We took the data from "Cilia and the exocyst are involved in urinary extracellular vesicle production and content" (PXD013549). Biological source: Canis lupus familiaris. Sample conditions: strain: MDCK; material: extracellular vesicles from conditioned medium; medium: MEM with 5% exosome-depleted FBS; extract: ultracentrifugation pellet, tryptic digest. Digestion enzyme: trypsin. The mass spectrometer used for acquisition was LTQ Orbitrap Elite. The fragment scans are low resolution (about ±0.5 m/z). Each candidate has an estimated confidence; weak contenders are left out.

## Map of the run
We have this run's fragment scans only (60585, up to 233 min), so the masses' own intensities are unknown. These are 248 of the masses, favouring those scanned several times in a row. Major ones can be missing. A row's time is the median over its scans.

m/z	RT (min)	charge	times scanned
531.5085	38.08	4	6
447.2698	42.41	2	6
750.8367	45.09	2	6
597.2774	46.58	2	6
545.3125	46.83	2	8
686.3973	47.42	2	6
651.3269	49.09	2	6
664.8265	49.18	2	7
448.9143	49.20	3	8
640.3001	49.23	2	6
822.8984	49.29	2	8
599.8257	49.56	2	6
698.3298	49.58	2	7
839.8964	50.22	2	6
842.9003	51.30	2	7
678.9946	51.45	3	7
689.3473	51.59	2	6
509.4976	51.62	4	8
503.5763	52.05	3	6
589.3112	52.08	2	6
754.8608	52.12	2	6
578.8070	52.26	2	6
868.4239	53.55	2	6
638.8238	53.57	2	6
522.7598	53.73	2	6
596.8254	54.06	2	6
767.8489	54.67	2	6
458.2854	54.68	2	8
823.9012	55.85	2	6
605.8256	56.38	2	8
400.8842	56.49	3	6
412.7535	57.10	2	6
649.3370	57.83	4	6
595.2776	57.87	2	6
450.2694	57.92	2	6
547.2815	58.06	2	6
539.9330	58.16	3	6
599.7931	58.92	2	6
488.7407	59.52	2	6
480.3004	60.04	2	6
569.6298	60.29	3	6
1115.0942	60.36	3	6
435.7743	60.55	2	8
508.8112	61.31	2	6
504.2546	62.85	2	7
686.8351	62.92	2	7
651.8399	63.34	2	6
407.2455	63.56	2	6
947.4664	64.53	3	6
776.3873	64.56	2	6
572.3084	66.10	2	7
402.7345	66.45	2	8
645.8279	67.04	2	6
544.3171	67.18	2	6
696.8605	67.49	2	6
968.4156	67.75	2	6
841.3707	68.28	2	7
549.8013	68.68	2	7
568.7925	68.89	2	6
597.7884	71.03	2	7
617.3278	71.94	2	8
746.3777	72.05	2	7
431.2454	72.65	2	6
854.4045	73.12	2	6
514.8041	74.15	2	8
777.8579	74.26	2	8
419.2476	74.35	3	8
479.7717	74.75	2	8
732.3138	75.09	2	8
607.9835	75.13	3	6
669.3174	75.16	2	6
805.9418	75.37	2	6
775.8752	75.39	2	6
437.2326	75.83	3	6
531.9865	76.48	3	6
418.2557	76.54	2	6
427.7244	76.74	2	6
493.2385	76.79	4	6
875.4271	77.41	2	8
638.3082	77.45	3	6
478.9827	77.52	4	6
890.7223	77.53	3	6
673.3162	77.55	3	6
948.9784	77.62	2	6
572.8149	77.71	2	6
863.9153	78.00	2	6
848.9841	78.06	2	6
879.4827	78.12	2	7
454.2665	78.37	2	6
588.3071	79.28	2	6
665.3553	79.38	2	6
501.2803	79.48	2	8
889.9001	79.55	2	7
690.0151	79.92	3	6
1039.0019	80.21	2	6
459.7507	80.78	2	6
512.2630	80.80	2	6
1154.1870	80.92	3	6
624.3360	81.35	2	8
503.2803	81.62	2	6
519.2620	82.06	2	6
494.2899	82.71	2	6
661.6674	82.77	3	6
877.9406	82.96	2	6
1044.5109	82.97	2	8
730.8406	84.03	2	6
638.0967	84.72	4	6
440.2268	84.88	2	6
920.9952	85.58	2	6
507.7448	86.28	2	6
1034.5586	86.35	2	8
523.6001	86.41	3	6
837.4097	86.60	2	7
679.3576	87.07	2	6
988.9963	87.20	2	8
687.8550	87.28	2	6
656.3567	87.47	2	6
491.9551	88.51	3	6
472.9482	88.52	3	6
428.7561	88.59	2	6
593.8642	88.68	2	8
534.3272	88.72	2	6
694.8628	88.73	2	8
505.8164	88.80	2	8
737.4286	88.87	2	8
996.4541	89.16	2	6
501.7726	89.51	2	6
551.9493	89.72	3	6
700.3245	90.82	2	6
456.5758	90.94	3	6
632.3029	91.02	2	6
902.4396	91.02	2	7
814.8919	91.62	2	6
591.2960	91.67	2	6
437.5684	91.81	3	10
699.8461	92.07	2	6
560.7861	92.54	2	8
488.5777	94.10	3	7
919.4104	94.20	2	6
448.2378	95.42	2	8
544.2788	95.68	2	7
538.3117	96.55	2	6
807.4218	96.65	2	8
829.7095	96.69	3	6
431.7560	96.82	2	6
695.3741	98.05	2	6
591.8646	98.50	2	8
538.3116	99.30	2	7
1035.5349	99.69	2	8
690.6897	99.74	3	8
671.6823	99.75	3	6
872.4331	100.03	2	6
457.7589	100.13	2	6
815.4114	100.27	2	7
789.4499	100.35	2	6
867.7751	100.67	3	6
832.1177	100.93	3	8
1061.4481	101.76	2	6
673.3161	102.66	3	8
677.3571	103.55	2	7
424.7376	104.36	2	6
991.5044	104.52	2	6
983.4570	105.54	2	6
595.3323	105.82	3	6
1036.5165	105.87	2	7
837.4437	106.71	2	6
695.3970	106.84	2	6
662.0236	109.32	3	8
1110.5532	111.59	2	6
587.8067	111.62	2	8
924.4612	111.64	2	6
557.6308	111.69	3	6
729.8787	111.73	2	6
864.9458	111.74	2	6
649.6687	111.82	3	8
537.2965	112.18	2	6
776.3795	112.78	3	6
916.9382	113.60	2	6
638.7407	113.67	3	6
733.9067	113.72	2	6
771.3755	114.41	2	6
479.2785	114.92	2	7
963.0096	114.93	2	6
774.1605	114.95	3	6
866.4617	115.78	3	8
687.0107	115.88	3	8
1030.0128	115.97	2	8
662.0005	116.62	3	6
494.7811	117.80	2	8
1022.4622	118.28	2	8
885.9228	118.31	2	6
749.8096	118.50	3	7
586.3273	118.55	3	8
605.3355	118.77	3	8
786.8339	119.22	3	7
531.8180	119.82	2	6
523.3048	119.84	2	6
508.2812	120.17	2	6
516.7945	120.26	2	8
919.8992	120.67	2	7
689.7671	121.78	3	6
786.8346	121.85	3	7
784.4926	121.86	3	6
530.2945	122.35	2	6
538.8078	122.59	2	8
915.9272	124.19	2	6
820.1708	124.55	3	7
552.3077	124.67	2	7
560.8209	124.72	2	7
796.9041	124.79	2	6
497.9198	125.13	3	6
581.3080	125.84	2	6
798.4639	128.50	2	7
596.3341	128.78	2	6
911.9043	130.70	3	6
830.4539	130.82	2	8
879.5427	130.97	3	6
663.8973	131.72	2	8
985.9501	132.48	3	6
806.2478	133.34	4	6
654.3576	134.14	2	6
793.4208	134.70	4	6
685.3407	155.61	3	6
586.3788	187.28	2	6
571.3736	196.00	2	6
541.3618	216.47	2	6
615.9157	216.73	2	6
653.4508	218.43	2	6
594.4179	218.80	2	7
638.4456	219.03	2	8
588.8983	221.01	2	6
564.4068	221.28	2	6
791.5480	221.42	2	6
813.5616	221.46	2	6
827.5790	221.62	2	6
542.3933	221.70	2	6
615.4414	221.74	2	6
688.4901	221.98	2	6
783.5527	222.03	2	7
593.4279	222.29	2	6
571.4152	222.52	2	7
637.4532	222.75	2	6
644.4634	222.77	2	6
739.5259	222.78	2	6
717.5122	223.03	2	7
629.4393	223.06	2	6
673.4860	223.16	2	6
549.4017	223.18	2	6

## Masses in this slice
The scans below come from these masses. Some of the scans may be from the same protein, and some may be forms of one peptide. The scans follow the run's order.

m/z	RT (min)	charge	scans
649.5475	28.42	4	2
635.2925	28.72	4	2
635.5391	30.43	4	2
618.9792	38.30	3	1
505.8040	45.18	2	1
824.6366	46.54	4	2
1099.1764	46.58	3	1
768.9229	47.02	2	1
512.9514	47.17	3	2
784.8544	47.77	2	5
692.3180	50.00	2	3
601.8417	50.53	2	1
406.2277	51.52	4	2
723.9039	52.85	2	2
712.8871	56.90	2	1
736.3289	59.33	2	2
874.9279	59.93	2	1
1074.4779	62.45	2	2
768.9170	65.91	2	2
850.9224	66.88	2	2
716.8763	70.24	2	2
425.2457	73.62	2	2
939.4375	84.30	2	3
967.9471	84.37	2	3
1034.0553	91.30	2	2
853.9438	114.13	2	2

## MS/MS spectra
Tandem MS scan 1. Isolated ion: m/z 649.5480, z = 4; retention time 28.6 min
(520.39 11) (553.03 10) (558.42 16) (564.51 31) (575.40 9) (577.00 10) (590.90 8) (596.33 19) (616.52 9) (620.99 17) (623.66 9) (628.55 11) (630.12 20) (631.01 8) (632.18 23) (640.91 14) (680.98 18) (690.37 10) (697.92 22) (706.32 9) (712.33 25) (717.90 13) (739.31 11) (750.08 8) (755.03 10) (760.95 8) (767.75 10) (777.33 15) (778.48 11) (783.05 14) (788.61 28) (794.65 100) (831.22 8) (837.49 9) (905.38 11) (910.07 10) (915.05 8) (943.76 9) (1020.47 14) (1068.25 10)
Matched peaks: -
Ranked matches: no confident match

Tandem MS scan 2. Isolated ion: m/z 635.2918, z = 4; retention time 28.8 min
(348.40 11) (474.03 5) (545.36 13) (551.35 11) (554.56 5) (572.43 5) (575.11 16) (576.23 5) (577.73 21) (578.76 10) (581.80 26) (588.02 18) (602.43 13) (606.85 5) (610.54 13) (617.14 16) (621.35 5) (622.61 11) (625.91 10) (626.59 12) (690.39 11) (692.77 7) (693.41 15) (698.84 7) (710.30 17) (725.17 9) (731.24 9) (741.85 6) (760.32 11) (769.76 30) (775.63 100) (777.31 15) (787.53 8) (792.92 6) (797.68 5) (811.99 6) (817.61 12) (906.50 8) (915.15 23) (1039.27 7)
Matched peaks: 690.39 = y6 | 777.31 = y7 +S | 787.53 = y14++ | 915.15 = y17++ +PSA | 610.54 = y17+++ | 698.84 = y19+++ +HK | 741.85 = y20+++ +E | 775.63 = y21+++ +T | 710.30 = b6 | 817.61 = b15++ | 545.36 = b15+++ | 588.02 = b16+++ +Q | 617.14 = b17+++ +S | 731.24 = b20+++ +DNL | 693.41 = b19+++ or b6-NH3
Ranked matches:
* DVTEHKPSASNHSQDQSDNLSNK: 99%
From: CEA cell adhesion molecule 1 (CEACAM1, A0A8C0SSJ9)

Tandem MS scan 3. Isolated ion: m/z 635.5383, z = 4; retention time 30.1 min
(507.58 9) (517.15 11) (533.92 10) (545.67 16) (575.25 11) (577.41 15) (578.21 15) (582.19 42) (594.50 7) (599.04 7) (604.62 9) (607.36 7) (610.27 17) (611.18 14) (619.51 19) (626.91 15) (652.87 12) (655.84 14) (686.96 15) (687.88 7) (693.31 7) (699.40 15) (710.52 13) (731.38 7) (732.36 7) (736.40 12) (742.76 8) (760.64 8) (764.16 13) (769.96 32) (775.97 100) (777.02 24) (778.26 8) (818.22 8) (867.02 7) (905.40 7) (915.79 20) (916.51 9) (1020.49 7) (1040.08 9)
Matched peaks: 575.25 = y5 | 905.40 = y8 +QSD | 1020.49 = y9 +D | 686.96 = y12++ +HSQ | 867.02 = y16++ | 915.79 = y17++ +P | 775.97 = y21+++ | 582.19 = b5 | 652.87 = b12++ | 655.84 = b18+++ | 1040.08 = b19++ +N | 916.51 = b17-H2O++ | 760.64 = b14++ or b21+++
Ranked matches:
* DVTEHKPSASN[+0.9840]HSQDQSDNLSNK: 90%
From: CEA cell adhesion molecule 1 (CEACAM1, A0A8C0SSJ9)

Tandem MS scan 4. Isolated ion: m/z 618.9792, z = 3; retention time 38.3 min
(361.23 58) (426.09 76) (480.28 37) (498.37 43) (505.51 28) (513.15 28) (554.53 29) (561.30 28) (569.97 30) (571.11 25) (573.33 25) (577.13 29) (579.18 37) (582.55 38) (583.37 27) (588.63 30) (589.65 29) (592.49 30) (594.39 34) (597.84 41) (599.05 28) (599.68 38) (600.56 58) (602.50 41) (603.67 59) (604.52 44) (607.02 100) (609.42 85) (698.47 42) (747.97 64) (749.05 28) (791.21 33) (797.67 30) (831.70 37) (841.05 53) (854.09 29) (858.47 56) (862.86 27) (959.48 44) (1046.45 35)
Matched peaks: 361.23 = y3 +SVR | 498.37 = y4 +H | 698.47 = y6 +SL | 858.47 = y7 +C[+57.0215] | 959.48 = y8 +T | 480.28 = y8++ | 1046.45 = y9 +S | 594.39 = b6 | 579.18 = b11++ | 747.97 = b14++ +SLH | 841.05 = b16++ +SV
Ranked matches:
* RTPAPASQSTC[+57.0215]SLHSVR: 99%
From: ITPR interacting domain containing 2 (ITPRID2, A0A8C0TE66)

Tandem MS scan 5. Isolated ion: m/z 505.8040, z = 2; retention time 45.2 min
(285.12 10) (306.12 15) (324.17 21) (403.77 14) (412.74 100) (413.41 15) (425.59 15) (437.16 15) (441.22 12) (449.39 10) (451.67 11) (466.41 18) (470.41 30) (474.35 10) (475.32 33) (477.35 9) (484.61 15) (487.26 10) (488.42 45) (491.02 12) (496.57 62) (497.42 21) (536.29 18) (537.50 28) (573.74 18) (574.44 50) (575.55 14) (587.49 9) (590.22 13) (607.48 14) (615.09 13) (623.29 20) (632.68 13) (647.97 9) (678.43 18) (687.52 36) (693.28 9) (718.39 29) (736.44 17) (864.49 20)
Matched peaks: 475.32 = y4 | 574.44 = y5 +V | 687.52 = y6 +L | 412.74 = y7++ +H | 477.35 = y8++ +E | 324.17 = b3 +GEH | 437.16 = b4 +L | 536.29 = b5 +V | 623.29 = b6 +S | 736.44 = b7 +I | 864.49 = b8 +K | 306.12 = b3-H2O | 718.39 = b7-H2O | 496.57 = precursor-H2O++ | 575.55 = y5 isotope
Ranked matches:
* GEHLVSIKK: 99%
From: Filamin B (FLNB, A0A8C0PEU4)

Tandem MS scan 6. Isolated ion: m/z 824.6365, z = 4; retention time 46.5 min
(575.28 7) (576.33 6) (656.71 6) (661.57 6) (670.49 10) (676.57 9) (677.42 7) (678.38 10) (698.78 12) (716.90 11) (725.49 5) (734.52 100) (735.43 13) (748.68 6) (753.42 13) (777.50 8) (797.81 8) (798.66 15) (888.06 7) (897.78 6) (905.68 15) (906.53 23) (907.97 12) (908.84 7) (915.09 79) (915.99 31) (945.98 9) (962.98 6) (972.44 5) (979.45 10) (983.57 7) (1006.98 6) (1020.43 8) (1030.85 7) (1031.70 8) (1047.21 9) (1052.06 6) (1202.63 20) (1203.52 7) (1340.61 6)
Compared with scan 2, this peptide measures about 757.38 Da heavier. The peaks in common include that scan's y7, y17++ and y19+++.
Matched peaks: 777.50 = y7 | 1020.43 = y9 +DQ | 915.09 = y17++ | 979.45 = y18++ +K | 698.78 = y19+++ +H | 972.44 = b10 | 1202.63 = b12 +TE | 670.49 = b13++ +H | 734.52 = b14++ +K | 716.90 = b21+++ | 907.97 = b26+++ | 945.98 = b27+++ +N | 905.68 = b18++ or y8 | 1203.52 = b12 isotope
Ranked matches:
* TGGASDLRDVTEHKPSASNHSQDQSDNLSNK: 90%
From: CEA cell adhesion molecule 1 (CEACAM1, A0A8C0SSJ9)

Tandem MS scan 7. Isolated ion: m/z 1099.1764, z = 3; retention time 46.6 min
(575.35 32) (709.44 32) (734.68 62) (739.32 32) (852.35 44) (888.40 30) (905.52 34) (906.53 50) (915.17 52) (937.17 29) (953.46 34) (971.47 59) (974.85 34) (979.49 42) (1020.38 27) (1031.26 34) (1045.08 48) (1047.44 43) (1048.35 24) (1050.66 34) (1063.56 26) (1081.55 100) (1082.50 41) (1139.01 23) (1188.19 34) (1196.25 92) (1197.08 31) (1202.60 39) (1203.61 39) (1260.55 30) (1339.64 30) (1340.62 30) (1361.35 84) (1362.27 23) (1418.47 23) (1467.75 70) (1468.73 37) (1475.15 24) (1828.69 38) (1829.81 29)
Same neutral mass as scan 6, in a different charge state and at about the same time. The peaks in common include that scan's b12, b14++, y9 and y17++.
Matched peaks: 575.35 = y5 | 1020.38 = y9 | 1828.69 = y17 | 915.17 = y17++ | 1047.44 = y19++ +HK | 974.85 = y26+++ | 1202.60 = b12 | 1339.64 = b13 +H | 1467.75 = b14 +K | 734.68 = b14++ | 1031.26 = b20++ | 1139.01 = b22++ +SQ | 1196.25 = b23++ +D | 1361.35 = b26++ +QSD | 1418.47 = b27++ +N | 1475.15 = b28++ +L | 1050.66 = b30+++ +SN | 953.46 = b19-H2O++ | 905.52 = y8 or b18++ | 1260.55 = y23-H2O++ or b24++ | 1340.62 = b13 isotope | 1468.73 = b14 isotope | 1829.81 = y17 isotope
Ranked matches:
* TGGASDLRDVTEHKPSASNHSQDQSDNLSNK: 90%
From: CEA cell adhesion molecule 1 (CEACAM1, A0A8C0SSJ9)

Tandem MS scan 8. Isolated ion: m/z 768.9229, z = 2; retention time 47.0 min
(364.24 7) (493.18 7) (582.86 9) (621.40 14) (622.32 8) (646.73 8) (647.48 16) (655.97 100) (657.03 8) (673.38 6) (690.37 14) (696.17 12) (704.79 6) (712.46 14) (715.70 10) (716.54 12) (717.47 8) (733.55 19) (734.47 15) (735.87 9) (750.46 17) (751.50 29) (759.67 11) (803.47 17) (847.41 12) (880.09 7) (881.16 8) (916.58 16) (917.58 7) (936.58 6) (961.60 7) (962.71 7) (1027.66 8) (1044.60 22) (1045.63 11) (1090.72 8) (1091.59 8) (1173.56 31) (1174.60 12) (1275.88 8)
Matched peaks: 690.37 = y6 | 803.47 = y7 +I | 916.58 = y8 +I | 1044.60 = y9 +Q | 1173.56 = y10 +E | 655.97 = y11++ +H | 712.46 = y12++ +L | 364.24 = b3 +LLH | 493.18 = b4 +E | 621.40 = b5 +Q | 734.47 = b6 +I | 847.41 = b7 +I | 961.60 = b8 +N | 1090.72 = b9 +E | 1275.88 = b11 +GK | 673.38 = y6-NH3 | 1027.66 = y9-NH3 | 716.54 = b6-H2O | 917.58 = y8 isotope | 1045.63 = y9 isotope | 1174.60 = y10 isotope
Ranked matches:
* LLHEQIINEGKDK: 99%
From: Transmembrane channel-like protein (TMC5, A0A8C0Q0G1)

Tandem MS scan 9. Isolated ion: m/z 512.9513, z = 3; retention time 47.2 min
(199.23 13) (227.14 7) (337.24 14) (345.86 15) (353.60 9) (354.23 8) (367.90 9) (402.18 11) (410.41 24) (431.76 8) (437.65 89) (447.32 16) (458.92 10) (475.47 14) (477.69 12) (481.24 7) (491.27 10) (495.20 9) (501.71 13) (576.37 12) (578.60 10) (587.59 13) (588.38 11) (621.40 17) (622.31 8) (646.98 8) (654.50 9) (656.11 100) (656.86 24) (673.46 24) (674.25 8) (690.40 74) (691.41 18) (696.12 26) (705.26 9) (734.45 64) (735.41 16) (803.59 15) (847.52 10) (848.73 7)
Same neutral mass as scan 8, in a different charge state and at about the same time. Shared peaks include scan 8's b5, b6, b7, y6, y7 and y11++.
Matched peaks: 447.32 = y4 | 576.37 = y5 +E | 690.40 = y6 +N | 345.86 = y6++ | 803.59 = y7 +I | 402.18 = y7++ | 458.92 = y8++ +I | 587.59 = y10++ +EQ | 656.11 = y11++ +H | 437.65 = y11+++ | 227.14 = b2 +LL | 621.40 = b5 +HEQ | 734.45 = b6 +I | 367.90 = b6++ | 847.52 = b7 +I | 481.24 = b8++ +N | 696.12 = b12++ | 199.23 = a2 | 622.31 = b5 isotope | 691.41 = y6 isotope | 735.41 = b6 isotope
Ranked matches:
* LLHEQIINEGKDK: 99%
From: Transmembrane channel-like protein (TMC5, A0A8C0Q0G1)

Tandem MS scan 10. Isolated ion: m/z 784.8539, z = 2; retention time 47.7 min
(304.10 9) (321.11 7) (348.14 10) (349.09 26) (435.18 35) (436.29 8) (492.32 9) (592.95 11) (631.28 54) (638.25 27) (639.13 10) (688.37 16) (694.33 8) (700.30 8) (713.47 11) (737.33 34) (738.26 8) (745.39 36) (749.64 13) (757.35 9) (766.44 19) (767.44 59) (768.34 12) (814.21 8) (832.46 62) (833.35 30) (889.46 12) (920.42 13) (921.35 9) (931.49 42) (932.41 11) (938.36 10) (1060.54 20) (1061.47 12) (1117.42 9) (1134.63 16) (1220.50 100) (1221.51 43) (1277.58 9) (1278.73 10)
Matched peaks: -
Ranked matches: no reliable match

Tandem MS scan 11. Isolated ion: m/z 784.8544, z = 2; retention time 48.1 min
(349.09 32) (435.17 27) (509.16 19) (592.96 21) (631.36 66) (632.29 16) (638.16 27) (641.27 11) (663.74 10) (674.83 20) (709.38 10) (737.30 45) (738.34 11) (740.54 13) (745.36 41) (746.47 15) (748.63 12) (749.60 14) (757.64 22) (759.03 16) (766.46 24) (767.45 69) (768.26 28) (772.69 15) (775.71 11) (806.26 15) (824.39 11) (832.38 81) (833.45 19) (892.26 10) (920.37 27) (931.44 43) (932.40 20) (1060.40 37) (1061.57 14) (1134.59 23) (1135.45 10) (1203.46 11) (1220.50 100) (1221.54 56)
Matched peaks: 435.17 = y4 | 631.36 = y6 +PV | 745.36 = y7 +N | 832.38 = y8 +S | 931.44 = y9 +V | 1060.40 = y10 +E | 1220.50 = y11 +C[+57.0215] | 674.83 = y12++ +Q | 349.09 = b2 +[+57.0215]-YQ | 509.16 = b3 +C[+57.0215] | 638.16 = b4 +E | 737.30 = b5 +V | 824.39 = b6 +S | 1134.59 = b9 +NPV | 806.26 = b6-H2O | 920.37 = b7-H2O | 1203.46 = b10-H2O or y11-NH3 | 775.71 = precursor-H2O++ | 632.29 = y6 isotope | 738.34 = b5 isotope | 746.47 = y7 isotope | 833.45 = y8 isotope | 932.40 = y9 isotope | 1061.57 = y10 isotope | 1135.45 = b9 isotope
Ranked matches:
* [+57.0215]-YQC[+57.0215]EVSNPVSSNK: 90%
From: CEA cell adhesion molecule 1 (CEACAM1, A0A8C0SSJ9)

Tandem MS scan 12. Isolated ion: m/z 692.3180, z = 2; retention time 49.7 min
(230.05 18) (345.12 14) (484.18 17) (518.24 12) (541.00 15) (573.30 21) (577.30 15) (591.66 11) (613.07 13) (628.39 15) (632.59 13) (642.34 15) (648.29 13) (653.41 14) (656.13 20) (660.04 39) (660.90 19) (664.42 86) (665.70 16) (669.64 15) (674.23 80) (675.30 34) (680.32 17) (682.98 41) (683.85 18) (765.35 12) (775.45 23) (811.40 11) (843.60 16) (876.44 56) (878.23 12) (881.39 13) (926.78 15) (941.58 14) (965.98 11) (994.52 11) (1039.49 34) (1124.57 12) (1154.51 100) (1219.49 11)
Matched peaks: 573.30 = y5 | 775.45 = y7 +DS | 876.44 = y8 +T | 1039.49 = y9 +Y | 1154.51 = y10 +D | 230.05 = b2 +TQ | 345.12 = b3 +D | 811.40 = b7 | 1124.57 = b10 +PDT | 642.34 = y6-H2O | 1219.49 = b11-H2O | 682.98 = precursor-H2O++
Ranked matches:
* TQDYTDSPDTLK: 99%
From: Transmembrane channel-like protein (TMC5, A0A8C0Q0G1)

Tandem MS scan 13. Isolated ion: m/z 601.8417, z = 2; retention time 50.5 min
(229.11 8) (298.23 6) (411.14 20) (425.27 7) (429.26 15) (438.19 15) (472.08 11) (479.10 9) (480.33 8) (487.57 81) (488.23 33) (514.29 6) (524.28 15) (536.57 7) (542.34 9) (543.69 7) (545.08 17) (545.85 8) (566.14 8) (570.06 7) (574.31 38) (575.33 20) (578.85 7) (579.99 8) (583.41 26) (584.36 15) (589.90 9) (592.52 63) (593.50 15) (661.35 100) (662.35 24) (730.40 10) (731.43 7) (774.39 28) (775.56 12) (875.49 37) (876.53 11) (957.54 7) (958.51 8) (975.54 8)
Matched peaks: 574.31 = y5 | 661.35 = y6 +S | 774.39 = y7 +I | 875.49 = y8 +T | 438.19 = y8++ | 488.23 = y9++ +V | 229.11 = b2 +LD | 429.26 = b4 +VT | 542.34 = b5 +I | 957.54 = y9-NH3 | 411.14 = b4-H2O | 524.28 = b5-H2O | 514.29 = a5 | 592.52 = precursor-H2O++ | 662.35 = y6 isotope | 775.56 = y7 isotope | 876.53 = y8 isotope
Ranked matches:
* LDVTISSPSRK: 99%
From: Filamin B (FLNB, A0A8C0PEU4)

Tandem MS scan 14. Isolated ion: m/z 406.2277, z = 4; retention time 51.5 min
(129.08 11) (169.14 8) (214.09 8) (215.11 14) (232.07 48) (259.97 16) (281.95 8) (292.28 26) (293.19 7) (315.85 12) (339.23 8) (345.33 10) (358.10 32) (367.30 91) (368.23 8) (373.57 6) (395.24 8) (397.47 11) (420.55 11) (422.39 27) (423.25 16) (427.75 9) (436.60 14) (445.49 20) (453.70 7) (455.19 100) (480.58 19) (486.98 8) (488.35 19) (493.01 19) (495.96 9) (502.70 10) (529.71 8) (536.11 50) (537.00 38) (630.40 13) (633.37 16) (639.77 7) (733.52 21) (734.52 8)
Matched peaks: 345.33 = y3 +VVK | 733.52 = y7 | 367.30 = y7++ | 536.11 = y10++ +PLQ | 358.10 = y10+++ | 455.19 = y12+++ +YK | 259.97 = b2 +C[+57.0215]V | 445.49 = b7++ | 639.77 = b11++ | 493.01 = b13+++ +VV | 129.08 = y1-H2O | 232.07 = a2 | 395.24 = a3 | 630.40 = b5-H2O or b11-H2O++ | 734.52 = y7 isotope
Ranked matches:
* C[+57.0215]VYKPLQPGPHVVK: 99%
From: Filamin B (FLNB, A0A8C0PEU4)

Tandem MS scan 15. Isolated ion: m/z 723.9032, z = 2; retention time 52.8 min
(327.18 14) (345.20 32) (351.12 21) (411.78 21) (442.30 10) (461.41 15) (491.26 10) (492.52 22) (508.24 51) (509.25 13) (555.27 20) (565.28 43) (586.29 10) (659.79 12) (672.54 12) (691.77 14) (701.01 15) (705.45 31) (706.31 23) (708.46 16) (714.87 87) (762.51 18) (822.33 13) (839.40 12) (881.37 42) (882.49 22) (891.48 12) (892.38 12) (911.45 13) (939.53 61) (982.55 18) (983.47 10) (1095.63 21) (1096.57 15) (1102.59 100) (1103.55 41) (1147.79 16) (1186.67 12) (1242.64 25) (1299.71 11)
Matched peaks: 345.20 = y3 +PTK | 508.24 = y4 +Y | 708.46 = y6 +TV | 442.30 = b3 +[+57.0215]-RVE | 939.53 = b8 | 1102.59 = b9 +Y | 327.18 = y3-H2O | 491.26 = y4-NH3 | 891.48 = y8-NH3 | 714.87 = precursor-H2O++ | 509.25 = y4 isotope | 1103.55 = b9 isotope
Ranked matches:
* [+57.0215]-RVEPTVTVYPTK: 25%
* RVE[+57.0215]PTVTVYPTK: 10%
* anything else: 65%
The site of the modification is ambiguous.
From: DLA class II antigen (A0A8D5ATB6), if the peptide is right

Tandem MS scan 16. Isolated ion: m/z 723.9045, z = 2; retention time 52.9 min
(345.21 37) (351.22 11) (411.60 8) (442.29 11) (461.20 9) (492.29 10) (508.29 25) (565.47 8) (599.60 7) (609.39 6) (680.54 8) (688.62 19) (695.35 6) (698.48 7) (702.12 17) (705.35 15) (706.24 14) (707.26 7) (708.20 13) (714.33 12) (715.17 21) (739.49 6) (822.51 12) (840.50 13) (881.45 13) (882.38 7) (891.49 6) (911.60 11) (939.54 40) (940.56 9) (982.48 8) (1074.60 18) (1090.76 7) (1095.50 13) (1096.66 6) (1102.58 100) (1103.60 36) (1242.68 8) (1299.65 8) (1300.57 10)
Matched peaks: 345.21 = y3 +PTK | 508.29 = y4 +Y | 442.29 = b3 +[+57.0215]-RVE | 739.49 = b6 +PTV | 840.50 = b7 +T | 939.54 = b8 +V | 1102.58 = b9 +Y | 1300.57 = b11 +PT | 891.49 = y8-NH3 | 822.51 = b7-H2O | 1074.60 = a9 | 715.17 = precursor-H2O++ | 940.56 = b8 isotope | 1103.60 = b9 isotope
Ranked matches:
* [+57.0215]-RVEPTVTVYPTK: 45%
* RVE[+57.0215]PTVTVYPTK: 20%
* anything else: 35%
The site of the modification is ambiguous.
From: DLA class II antigen (A0A8D5ATB6), if the peptide is right

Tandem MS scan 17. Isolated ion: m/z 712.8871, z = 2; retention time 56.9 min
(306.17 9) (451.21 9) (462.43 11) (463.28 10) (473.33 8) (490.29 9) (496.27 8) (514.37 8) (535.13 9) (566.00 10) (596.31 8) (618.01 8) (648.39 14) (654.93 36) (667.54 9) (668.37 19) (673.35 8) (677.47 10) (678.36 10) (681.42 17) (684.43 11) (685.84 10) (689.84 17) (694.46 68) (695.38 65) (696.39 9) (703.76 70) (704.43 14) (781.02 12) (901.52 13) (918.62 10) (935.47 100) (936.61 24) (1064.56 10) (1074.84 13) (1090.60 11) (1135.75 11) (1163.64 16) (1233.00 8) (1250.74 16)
Matched peaks: 694.46 = y6 | 935.47 = y9 +PGS | 490.29 = b3 +[+57.0215]-LYR | 901.52 = b8 | 451.21 = b8++ | 1064.56 = b9 +Y | 1163.64 = b10 +V | 1250.74 = b11 +S | 473.33 = b3-NH3 | 306.17 = a2 | 462.43 = a3 | 703.76 = precursor-H2O++ | 936.61 = y9 isotope
Ranked matches:
* [+57.0215]-LYRPGSVAYVSR: 65%
* anything else: 35%
From: ATP-citrate synthase (ACLY, A0A8C0S4C7), if the peptide is right

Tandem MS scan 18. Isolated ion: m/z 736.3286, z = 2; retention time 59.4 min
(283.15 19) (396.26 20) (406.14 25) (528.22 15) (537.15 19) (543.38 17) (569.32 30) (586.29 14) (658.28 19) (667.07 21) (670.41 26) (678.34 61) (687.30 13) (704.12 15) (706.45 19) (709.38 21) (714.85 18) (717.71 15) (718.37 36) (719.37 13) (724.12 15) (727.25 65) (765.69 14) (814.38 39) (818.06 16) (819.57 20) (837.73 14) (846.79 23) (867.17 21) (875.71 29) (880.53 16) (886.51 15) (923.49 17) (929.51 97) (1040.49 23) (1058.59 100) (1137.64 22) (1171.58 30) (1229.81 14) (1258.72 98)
Matched peaks: 406.14 = y3 +AC[+57.0215]R | 569.32 = y4 +Y | 670.41 = y5 +T | 814.38 = y7 +SG | 929.51 = y8 +D | 1058.59 = y9 +E | 1171.58 = y10 +L | 586.29 = y10++ | 1258.72 = y11 +S | 543.38 = b5 | 658.28 = b6 +D | 1137.64 = b11 | 709.38 = y6-H2O | 1040.49 = y9-H2O | 283.15 = b3-H2O | 396.26 = b4-H2O | 886.51 = b9-NH3
Ranked matches:
* NVSLEDSGTYAC[+57.0215]R: 99%
From: Vascular endothelial growth factor receptor 1 (FLT1, A0A8C0NYS8)

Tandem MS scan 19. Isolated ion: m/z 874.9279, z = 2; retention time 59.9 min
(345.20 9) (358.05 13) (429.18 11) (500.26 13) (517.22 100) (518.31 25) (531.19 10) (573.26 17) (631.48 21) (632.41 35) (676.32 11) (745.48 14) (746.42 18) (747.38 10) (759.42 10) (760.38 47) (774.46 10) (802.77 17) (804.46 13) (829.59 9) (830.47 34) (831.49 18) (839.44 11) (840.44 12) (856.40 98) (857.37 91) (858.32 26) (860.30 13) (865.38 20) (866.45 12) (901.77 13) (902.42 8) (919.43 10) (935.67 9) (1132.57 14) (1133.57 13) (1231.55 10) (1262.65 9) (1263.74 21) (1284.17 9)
Matched peaks: 676.32 = y7 | 804.46 = y8 +K | 919.43 = y9 +D | 1132.57 = y11 +NV | 1231.55 = y12 +V | 830.47 = b7 | 902.42 = y9-NH3 | 500.26 = b4-H2O | 831.49 = b7 isotope
Ranked matches:
* [+57.0215]-SPFEVNVDKAQGDASK: 30%
* SPFE[+57.0215]VNVDKAQGDASK: 5%
* anything else: 65%
The site of the modification is ambiguous.
From: Filamin B (FLNB, A0A8C0PEU4), if the peptide is right

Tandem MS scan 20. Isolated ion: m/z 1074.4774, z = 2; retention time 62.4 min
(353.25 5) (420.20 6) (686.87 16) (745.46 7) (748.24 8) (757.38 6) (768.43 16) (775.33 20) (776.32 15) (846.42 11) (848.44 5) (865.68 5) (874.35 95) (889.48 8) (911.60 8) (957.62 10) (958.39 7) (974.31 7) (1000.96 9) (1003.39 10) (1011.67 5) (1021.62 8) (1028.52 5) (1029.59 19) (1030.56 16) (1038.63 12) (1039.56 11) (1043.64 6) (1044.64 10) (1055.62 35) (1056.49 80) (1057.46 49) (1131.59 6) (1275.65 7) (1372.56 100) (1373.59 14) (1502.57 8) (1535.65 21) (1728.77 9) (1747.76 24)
Matched peaks: 420.20 = y4 | 775.33 = y7 +PEE | 889.48 = y8 +N | 1003.39 = y9 +N | 1131.59 = y10 +Q | 1275.65 = y12 +GS | 1372.56 = y13 +P | 686.87 = y13++ | 1535.65 = y14 +Y | 768.43 = y14++ | 1747.76 = y16 +PD | 874.35 = y16++ | 974.31 = y18++ +AE | 776.32 = b7 | 1373.59 = b13 | 1728.77 = b16 +PEE | 757.38 = y7-H2O | 748.24 = a7
Ranked matches:
* SLAEPDYPGSQNNPEESGTR: 99%
From: Transmembrane channel-like protein (TMC5, A0A8C0Q0G1)

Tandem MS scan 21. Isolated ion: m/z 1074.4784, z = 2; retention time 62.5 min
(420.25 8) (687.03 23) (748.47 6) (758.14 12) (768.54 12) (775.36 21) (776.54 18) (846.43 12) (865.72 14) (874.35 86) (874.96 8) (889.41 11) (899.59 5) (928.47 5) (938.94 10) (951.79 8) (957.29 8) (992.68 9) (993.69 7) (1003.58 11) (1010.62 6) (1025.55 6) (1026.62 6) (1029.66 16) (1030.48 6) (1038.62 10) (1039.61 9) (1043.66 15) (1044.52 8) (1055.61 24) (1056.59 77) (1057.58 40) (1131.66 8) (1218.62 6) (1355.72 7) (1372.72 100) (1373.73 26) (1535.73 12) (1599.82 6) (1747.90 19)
Same precursor as scan 20 and at about the same time. Recurring here: scan 20's y9, y10, y13, y13++, y14, y14++, y16 and y16++.
Matched peaks: 420.25 = y4 | 775.36 = y7 +PEE | 889.41 = y8 +N | 1003.58 = y9 +N | 1131.66 = y10 +Q | 1218.62 = y11 +S | 1372.72 = y13 +PG | 687.03 = y13++ | 1535.73 = y14 +Y | 768.54 = y14++ | 1747.90 = y16 +PD | 874.35 = y16++ | 938.94 = y17++ +E | 1373.73 = b13 | 1599.82 = b15 +PE | 865.72 = y16-H2O++ | 748.47 = a7
Ranked matches:
* SLAEPDYPGSQNNPEESGTR: 99%
From: Transmembrane channel-like protein (TMC5, A0A8C0Q0G1)

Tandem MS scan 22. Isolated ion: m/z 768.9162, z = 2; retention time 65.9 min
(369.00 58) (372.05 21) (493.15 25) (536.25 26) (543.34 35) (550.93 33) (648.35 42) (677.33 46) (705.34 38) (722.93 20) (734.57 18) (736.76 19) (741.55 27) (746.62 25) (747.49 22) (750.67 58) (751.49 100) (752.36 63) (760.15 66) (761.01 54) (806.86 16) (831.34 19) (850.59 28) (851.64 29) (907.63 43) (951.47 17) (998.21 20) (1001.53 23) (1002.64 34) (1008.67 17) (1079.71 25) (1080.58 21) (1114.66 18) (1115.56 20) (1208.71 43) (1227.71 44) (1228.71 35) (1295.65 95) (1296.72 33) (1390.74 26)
Matched peaks: 536.25 = y4 | 850.59 = y7 +GKE | 951.47 = y8 +T | 1079.71 = y9 +Q | 1208.71 = y10 +E | 1295.65 = y11 +S | 648.35 = y11++ | 705.34 = y12++ +I | 1001.53 = b9 | 1114.66 = b10 +L | 1227.71 = b11 +L | 1390.74 = b12 +Y | 760.15 = precursor-H2O++ | 1080.58 = y9 isotope | 1228.71 = b11 isotope | 1296.72 = y11 isotope
Ranked matches:
* [+57.0215]-AISEQTGKELLYK: 80%
* anything else: 20%
From: ATP-citrate synthase (ACLY, A0A8C0S4C7), if the peptide is right

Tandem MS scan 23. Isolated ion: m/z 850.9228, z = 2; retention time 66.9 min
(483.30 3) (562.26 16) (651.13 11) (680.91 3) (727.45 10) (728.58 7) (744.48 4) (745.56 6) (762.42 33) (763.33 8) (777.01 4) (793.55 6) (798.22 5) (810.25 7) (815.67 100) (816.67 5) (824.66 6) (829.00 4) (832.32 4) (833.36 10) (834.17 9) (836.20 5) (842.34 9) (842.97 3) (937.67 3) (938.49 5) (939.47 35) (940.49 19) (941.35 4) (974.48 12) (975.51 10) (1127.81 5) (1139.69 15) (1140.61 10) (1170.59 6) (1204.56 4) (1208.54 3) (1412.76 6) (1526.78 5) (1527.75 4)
Matched peaks: 562.26 = y4 | 762.42 = y6 +AE | 974.48 = y8 +PD | 651.13 = y11++ +LGR | 815.67 = y14++ +VTE | 727.45 = b7 | 824.66 = b8 +P | 939.47 = b9 +D | 1139.69 = b11 +AE | 1412.76 = b13 +SW | 1526.78 = b14 +N | 744.48 = y6-H2O | 1170.59 = y10-NH3 | 1208.54 = b12-H2O | 763.33 = y6 isotope | 940.49 = b9 isotope | 975.51 = y8 isotope | 1140.61 = b11 isotope | 1527.75 = b14 isotope
Ranked matches:
* AVTELGRPDAESWNR: 99%
From: DLA class II antigen (A0A8D5ATB6)

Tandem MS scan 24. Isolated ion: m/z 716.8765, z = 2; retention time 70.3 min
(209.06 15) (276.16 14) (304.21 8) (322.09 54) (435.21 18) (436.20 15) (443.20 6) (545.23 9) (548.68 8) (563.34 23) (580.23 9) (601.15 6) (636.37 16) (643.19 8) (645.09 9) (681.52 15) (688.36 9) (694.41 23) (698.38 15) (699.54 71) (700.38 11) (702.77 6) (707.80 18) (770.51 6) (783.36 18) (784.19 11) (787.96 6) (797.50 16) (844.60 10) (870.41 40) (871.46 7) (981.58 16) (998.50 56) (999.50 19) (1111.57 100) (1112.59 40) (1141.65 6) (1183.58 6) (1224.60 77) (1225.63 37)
Matched peaks: 436.20 = y4 | 636.37 = y6 +TV | 783.36 = y7 +F | 870.41 = y8 +S | 998.50 = y9 +Q | 1111.57 = y10 +L | 1224.60 = y11 +I | 681.52 = y12++ +H | 209.06 = b2 +AH | 322.09 = b3 +I | 435.21 = b4 +L | 563.34 = b5 +Q | 797.50 = b7 +SF | 545.23 = b5-H2O | 707.80 = precursor-H2O++ | 784.19 = y7 isotope | 871.46 = y8 isotope | 999.50 = y9 isotope | 1225.63 = y11 isotope
Ranked matches:
* AHILQSFTVDSSK: 99%
From: Filamin B (FLNB, A0A8C0PEU4)

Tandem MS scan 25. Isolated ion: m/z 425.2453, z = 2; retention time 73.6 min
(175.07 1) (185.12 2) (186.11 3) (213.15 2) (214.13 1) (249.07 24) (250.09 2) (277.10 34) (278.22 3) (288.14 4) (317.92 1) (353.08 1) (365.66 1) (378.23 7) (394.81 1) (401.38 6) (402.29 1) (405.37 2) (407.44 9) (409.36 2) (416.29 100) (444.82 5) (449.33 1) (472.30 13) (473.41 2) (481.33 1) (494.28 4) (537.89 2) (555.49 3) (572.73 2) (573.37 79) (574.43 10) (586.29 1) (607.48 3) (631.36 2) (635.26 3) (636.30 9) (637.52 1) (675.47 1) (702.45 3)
Matched peaks: 175.07 = y1 +R | 288.14 = y2 +I | 401.38 = y3 +L | 472.30 = y4 +A | 573.37 = y5 +T | 702.45 = y6 +E | 277.10 = b2 +FE | 378.23 = b3 +T | 555.49 = y5-H2O | 249.07 = a2 | 416.29 = precursor-H2O++ | 402.29 = y3 isotope | 473.41 = y4 isotope | 574.43 = y5 isotope
Ranked matches:
* FETALIR: 50%
* FETALLR: 50%
The I/L forms fit the peaks equally well.
From: CEA cell adhesion molecule 1 (CEACAM1, A0A8C0SSJ9)

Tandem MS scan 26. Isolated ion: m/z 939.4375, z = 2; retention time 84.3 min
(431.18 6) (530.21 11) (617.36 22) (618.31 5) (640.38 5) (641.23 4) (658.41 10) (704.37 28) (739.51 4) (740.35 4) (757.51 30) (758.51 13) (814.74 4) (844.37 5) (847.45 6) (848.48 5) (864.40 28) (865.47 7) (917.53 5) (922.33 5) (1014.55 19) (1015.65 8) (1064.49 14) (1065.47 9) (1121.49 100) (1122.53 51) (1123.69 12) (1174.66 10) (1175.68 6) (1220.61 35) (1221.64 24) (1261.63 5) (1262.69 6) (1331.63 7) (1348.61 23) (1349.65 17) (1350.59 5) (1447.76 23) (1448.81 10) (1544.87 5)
Matched peaks: 617.36 = y5 | 704.37 = y6 +S | 864.40 = y7 +C[+57.0215] | 1064.49 = y9 +EA | 1121.49 = y10 +G | 1220.61 = y11 +V | 1348.61 = y12 +Q | 1447.76 = y13 +V | 431.18 = b4 | 530.21 = b5 +V | 658.41 = b6 +Q | 757.51 = b7 +V | 1014.55 = b10 +GEA | 1174.66 = b11 +C[+57.0215] | 1261.63 = b12 +S | 917.53 = y8-H2O | 1331.63 = y12-NH3 | 640.38 = b6-H2O | 739.51 = b7-H2O | 740.35 = b7-NH3 | 618.31 = y5 isotope | 758.51 = b7 isotope | 865.47 = y7 isotope | 1015.65 = b10 isotope | 1065.47 = y9 isotope | 1122.53 = y10 isotope | 1175.68 = b11 isotope | 1221.64 = y11 isotope | 1349.65 = y12 isotope | 1448.81 = y13 isotope
Ranked matches:
* SPFVVQVGEAC[+57.0215]SPNAC[+57.0215]R: 99%
From: Filamin B (FLNB, A0A8C0PEU4)

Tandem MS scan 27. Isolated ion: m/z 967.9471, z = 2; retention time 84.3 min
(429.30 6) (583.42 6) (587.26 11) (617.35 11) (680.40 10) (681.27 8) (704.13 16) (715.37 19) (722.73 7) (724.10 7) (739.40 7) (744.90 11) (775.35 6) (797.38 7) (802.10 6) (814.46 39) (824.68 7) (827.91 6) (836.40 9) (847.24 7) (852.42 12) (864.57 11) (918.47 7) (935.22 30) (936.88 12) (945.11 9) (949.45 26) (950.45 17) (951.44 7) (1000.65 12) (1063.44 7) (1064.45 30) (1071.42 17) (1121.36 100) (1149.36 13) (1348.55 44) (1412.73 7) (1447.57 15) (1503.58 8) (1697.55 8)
Compared with scan 26, the neutral mass is about 57.02 Da heavier. Shared peaks include that scan's y5, y6, y7, y9, y10, y12 and y13. Moved by the same mass: scan 26's b5 to 587.26, b6 to 715.37, b7 to 814.46, b10 to 1071.42.
Matched peaks: 617.35 = y5 | 704.13 = y6 +S | 864.57 = y7 +C[+57.0215] | 935.22 = y8 +A | 1064.45 = y9 +E | 1121.36 = y10 +G | 1348.55 = y12 +QV | 1447.57 = y13 +V | 587.26 = b5 | 715.37 = b6 +Q | 814.46 = b7 +V | 1000.65 = b9 +GE | 1071.42 = b10 +A | 918.47 = y8-NH3 | 797.38 = b7-NH3
Ranked matches:
* [+57.0215]-SPFVVQVGEAC[+57.0215]SPNAC[+57.0215]R: 65%
* anything else: 35%
From: Filamin B (FLNB, A0A8C0PEU4), if the peptide is right

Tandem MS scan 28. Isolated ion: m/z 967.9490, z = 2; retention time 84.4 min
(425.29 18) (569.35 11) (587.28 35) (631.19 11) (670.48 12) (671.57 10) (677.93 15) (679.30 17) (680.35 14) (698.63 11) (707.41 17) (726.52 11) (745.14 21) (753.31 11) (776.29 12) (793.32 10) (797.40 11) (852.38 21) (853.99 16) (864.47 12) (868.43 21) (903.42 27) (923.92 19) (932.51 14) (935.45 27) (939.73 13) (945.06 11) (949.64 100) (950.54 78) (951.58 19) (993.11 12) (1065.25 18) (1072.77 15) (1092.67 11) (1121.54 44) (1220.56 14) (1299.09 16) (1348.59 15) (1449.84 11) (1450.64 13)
Matched peaks: 864.47 = y7 | 935.45 = y8 +A | 1121.54 = y10 +GE | 1220.56 = y11 +V | 1348.59 = y12 +Q | 587.28 = b5 | 569.35 = b5-H2O | 797.40 = b7-NH3
Ranked matches:
* [+57.0215]-SPFVVQVGEAC[+57.0215]SPNAC[+57.0215]R: 35%
* anything else: 65%
From: Filamin B (FLNB, A0A8C0PEU4), if the peptide is right

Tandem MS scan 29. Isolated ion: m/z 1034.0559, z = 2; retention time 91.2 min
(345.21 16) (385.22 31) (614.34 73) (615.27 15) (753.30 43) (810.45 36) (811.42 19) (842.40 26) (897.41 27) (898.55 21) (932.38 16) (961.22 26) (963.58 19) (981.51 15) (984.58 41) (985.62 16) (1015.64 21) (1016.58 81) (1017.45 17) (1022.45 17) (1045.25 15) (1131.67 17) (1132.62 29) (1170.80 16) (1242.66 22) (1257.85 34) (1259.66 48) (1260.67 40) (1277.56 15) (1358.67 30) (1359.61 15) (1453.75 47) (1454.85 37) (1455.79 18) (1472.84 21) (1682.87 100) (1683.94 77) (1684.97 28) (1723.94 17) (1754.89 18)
Matched peaks: 345.21 = y3 +AVR | 614.34 = y6 +PGD | 810.45 = y8 +PV | 897.41 = y9 +S | 984.58 = y10 +S | 1131.67 = y11 +F | 1259.66 = y12 +Q | 1358.67 = y13 +V | 1472.84 = y14 +N | 1682.87 = y16 +PL | 842.40 = y16++ | 385.22 = b5 | 1170.80 = b12 | 1257.85 = b13 +S | 1453.75 = b15 +PV | 1242.66 = y12-NH3 | 961.22 = y19-H2O++ | 615.27 = y6 isotope | 811.42 = y8 isotope | 985.62 = y10 isotope | 1260.67 = y12 isotope | 1359.61 = y13 isotope | 1454.85 = b15 isotope | 1683.94 = y16 isotope
Ranked matches:
* GAGKAPLNVQFSSPVPGDAVR: 99%
From: Filamin B (FLNB, A0A8C0PEU4)

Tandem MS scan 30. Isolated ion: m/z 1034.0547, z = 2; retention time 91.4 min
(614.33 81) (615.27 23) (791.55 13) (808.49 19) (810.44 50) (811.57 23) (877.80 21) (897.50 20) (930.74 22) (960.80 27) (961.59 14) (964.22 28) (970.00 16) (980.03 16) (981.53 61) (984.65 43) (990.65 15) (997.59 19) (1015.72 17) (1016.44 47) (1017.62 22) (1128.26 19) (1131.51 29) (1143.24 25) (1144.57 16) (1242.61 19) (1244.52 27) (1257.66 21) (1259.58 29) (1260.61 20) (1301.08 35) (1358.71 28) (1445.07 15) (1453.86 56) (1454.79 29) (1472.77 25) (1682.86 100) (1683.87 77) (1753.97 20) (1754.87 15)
The same precursor as scan 29 and at about the same time. Recurring here: that scan's y8, y9, y10, y11, y12, y13, y14 and y16.
Matched peaks: 614.33 = y6 | 810.44 = y8 +PV | 897.50 = y9 +S | 984.65 = y10 +S | 1131.51 = y11 +F | 1259.58 = y12 +Q | 1358.71 = y13 +V | 1472.77 = y14 +N | 1682.86 = y16 +PL | 1753.97 = y17 +A | 877.80 = y17++ | 970.00 = y19++ +GK | 808.49 = b9 | 1257.66 = b13 | 1453.86 = b15 +PV | 1242.61 = y12-NH3 | 791.55 = b9-NH3 | 615.27 = y6 isotope | 811.57 = y8 isotope | 1260.61 = y12 isotope | 1454.79 = b15 isotope | 1683.87 = y16 isotope | 1754.87 = y17 isotope
Ranked matches:
* GAGKAPLNVQFSSPVPGDAVR: 99%
From: Filamin B (FLNB, A0A8C0PEU4)

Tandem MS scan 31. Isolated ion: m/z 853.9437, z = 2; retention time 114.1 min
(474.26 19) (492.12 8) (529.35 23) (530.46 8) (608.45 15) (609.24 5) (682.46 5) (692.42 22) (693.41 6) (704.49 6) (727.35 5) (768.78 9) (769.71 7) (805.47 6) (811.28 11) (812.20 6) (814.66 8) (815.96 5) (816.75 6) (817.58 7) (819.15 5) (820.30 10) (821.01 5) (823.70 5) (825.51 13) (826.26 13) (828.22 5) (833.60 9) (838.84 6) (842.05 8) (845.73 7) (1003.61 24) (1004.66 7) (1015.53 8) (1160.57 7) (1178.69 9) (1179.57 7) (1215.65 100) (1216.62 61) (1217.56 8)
Matched peaks: 529.35 = y5 | 692.42 = y6 +Y | 805.47 = y7 +L | 1003.61 = y9 +PT | 1215.65 = y11 +PD | 608.45 = y11++ | 768.78 = y14++ +SSF | 704.49 = b7 | 1015.53 = b10 +PTL | 1178.69 = b11 +Y | 474.26 = b5-H2O | 1160.57 = b11-H2O | 530.46 = y5 isotope | 693.41 = y6 isotope | 1004.66 = y9 isotope | 1179.57 = b11 isotope | 1216.62 = y11 isotope
Ranked matches:
* AVSSFPDPTLYPLGSR: 90%
From: Vascular endothelial growth factor receptor 1 (FLT1, A0A8C0NYS8)

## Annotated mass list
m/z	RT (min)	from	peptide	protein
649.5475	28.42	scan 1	unlabelled	-
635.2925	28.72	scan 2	DVTEHKPSASNHSQDQSDNLSNK	CEACAM1
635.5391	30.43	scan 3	DVTEHKPSASN[+0.9840]HSQDQSDNLSNK	CEACAM1
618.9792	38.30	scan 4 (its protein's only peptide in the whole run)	RTPAPASQSTC[+57.0215]SLHSVR	ITPRID2 (rests on one peptide)
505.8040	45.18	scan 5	GEHLVSIKK	FLNB
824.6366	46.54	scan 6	TGGASDLRDVTEHKPSASNHSQDQSDNLSNK	CEACAM1
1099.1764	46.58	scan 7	TGGASDLRDVTEHKPSASNHSQDQSDNLSNK	CEACAM1
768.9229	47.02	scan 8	LLHEQIINEGKDK	TMC5
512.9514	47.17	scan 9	LLHEQIINEGKDK	TMC5
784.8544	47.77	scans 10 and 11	[+57.0215]-YQC[+57.0215]EVSNPVSSNK	CEACAM1
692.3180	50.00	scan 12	TQDYTDSPDTLK	TMC5
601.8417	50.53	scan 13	LDVTISSPSRK	FLNB
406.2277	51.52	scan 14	C[+57.0215]VYKPLQPGPHVVK	FLNB
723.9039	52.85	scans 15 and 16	[+57.0215]-RVEPTVTVYPTK (only a guess)	DLA class II antigen (A0A8D5ATB6), if the peptide is right
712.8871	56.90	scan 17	[+57.0215]-LYRPGSVAYVSR (uncertain)	ACLY, if the peptide is right
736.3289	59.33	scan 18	NVSLEDSGTYAC[+57.0215]R	FLT1
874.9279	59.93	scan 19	[+57.0215]-SPFEVNVDKAQGDASK (only a guess)	FLNB, if the peptide is right
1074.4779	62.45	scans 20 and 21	SLAEPDYPGSQNNPEESGTR	TMC5
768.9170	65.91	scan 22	[+57.0215]-AISEQTGKELLYK (uncertain)	ACLY, if the peptide is right
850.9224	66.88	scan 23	AVTELGRPDAESWNR	DLA class II antigen (A0A8D5ATB6)
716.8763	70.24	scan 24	AHILQSFTVDSSK	FLNB
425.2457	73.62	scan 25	FETALIR (I or L uncertain)	CEACAM1
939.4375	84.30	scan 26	SPFVVQVGEAC[+57.0215]SPNAC[+57.0215]R	FLNB
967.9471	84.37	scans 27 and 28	[+57.0215]-SPFVVQVGEAC[+57.0215]SPNAC[+57.0215]R (uncertain)	FLNB, if the peptide is right
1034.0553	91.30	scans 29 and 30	GAGKAPLNVQFSSPVPGDAVR	FLNB
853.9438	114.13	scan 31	AVSSFPDPTLYPLGSR	FLT1

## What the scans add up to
- Scans 2, 3, 6, 7, 11 and 25: 4 peptides of CEA cell adhesion molecule 1 (CEACAM1, A0A8C0SSJ9). These scans cover residues 129-135, 390-402 and 452-482 of its 521 residues.
- Scans 5, 13, 14, 24, 26, 29 and 30: 6 peptides of Filamin B (FLNB, A0A8C0PEU4). These scans cover residues 416-429, 440-456, 874-894, 977-987, 1437-1449 and 2003-2011 of its 2633 residues. Scans 19, 27 and 28 may belong here too.
- Scans 8, 9, 12, 20 and 21: 3 peptides of Transmembrane channel-like protein (TMC5, A0A8C0Q0G1). These scans cover residues 32-43, 68-87 and 928-940 of its 999 residues.
- Scans 18 and 31: 2 peptides of Vascular endothelial growth factor receptor 1 (FLT1, A0A8C0NYS8). These scans cover residues 434-449 and 625-637 of its 1337 residues.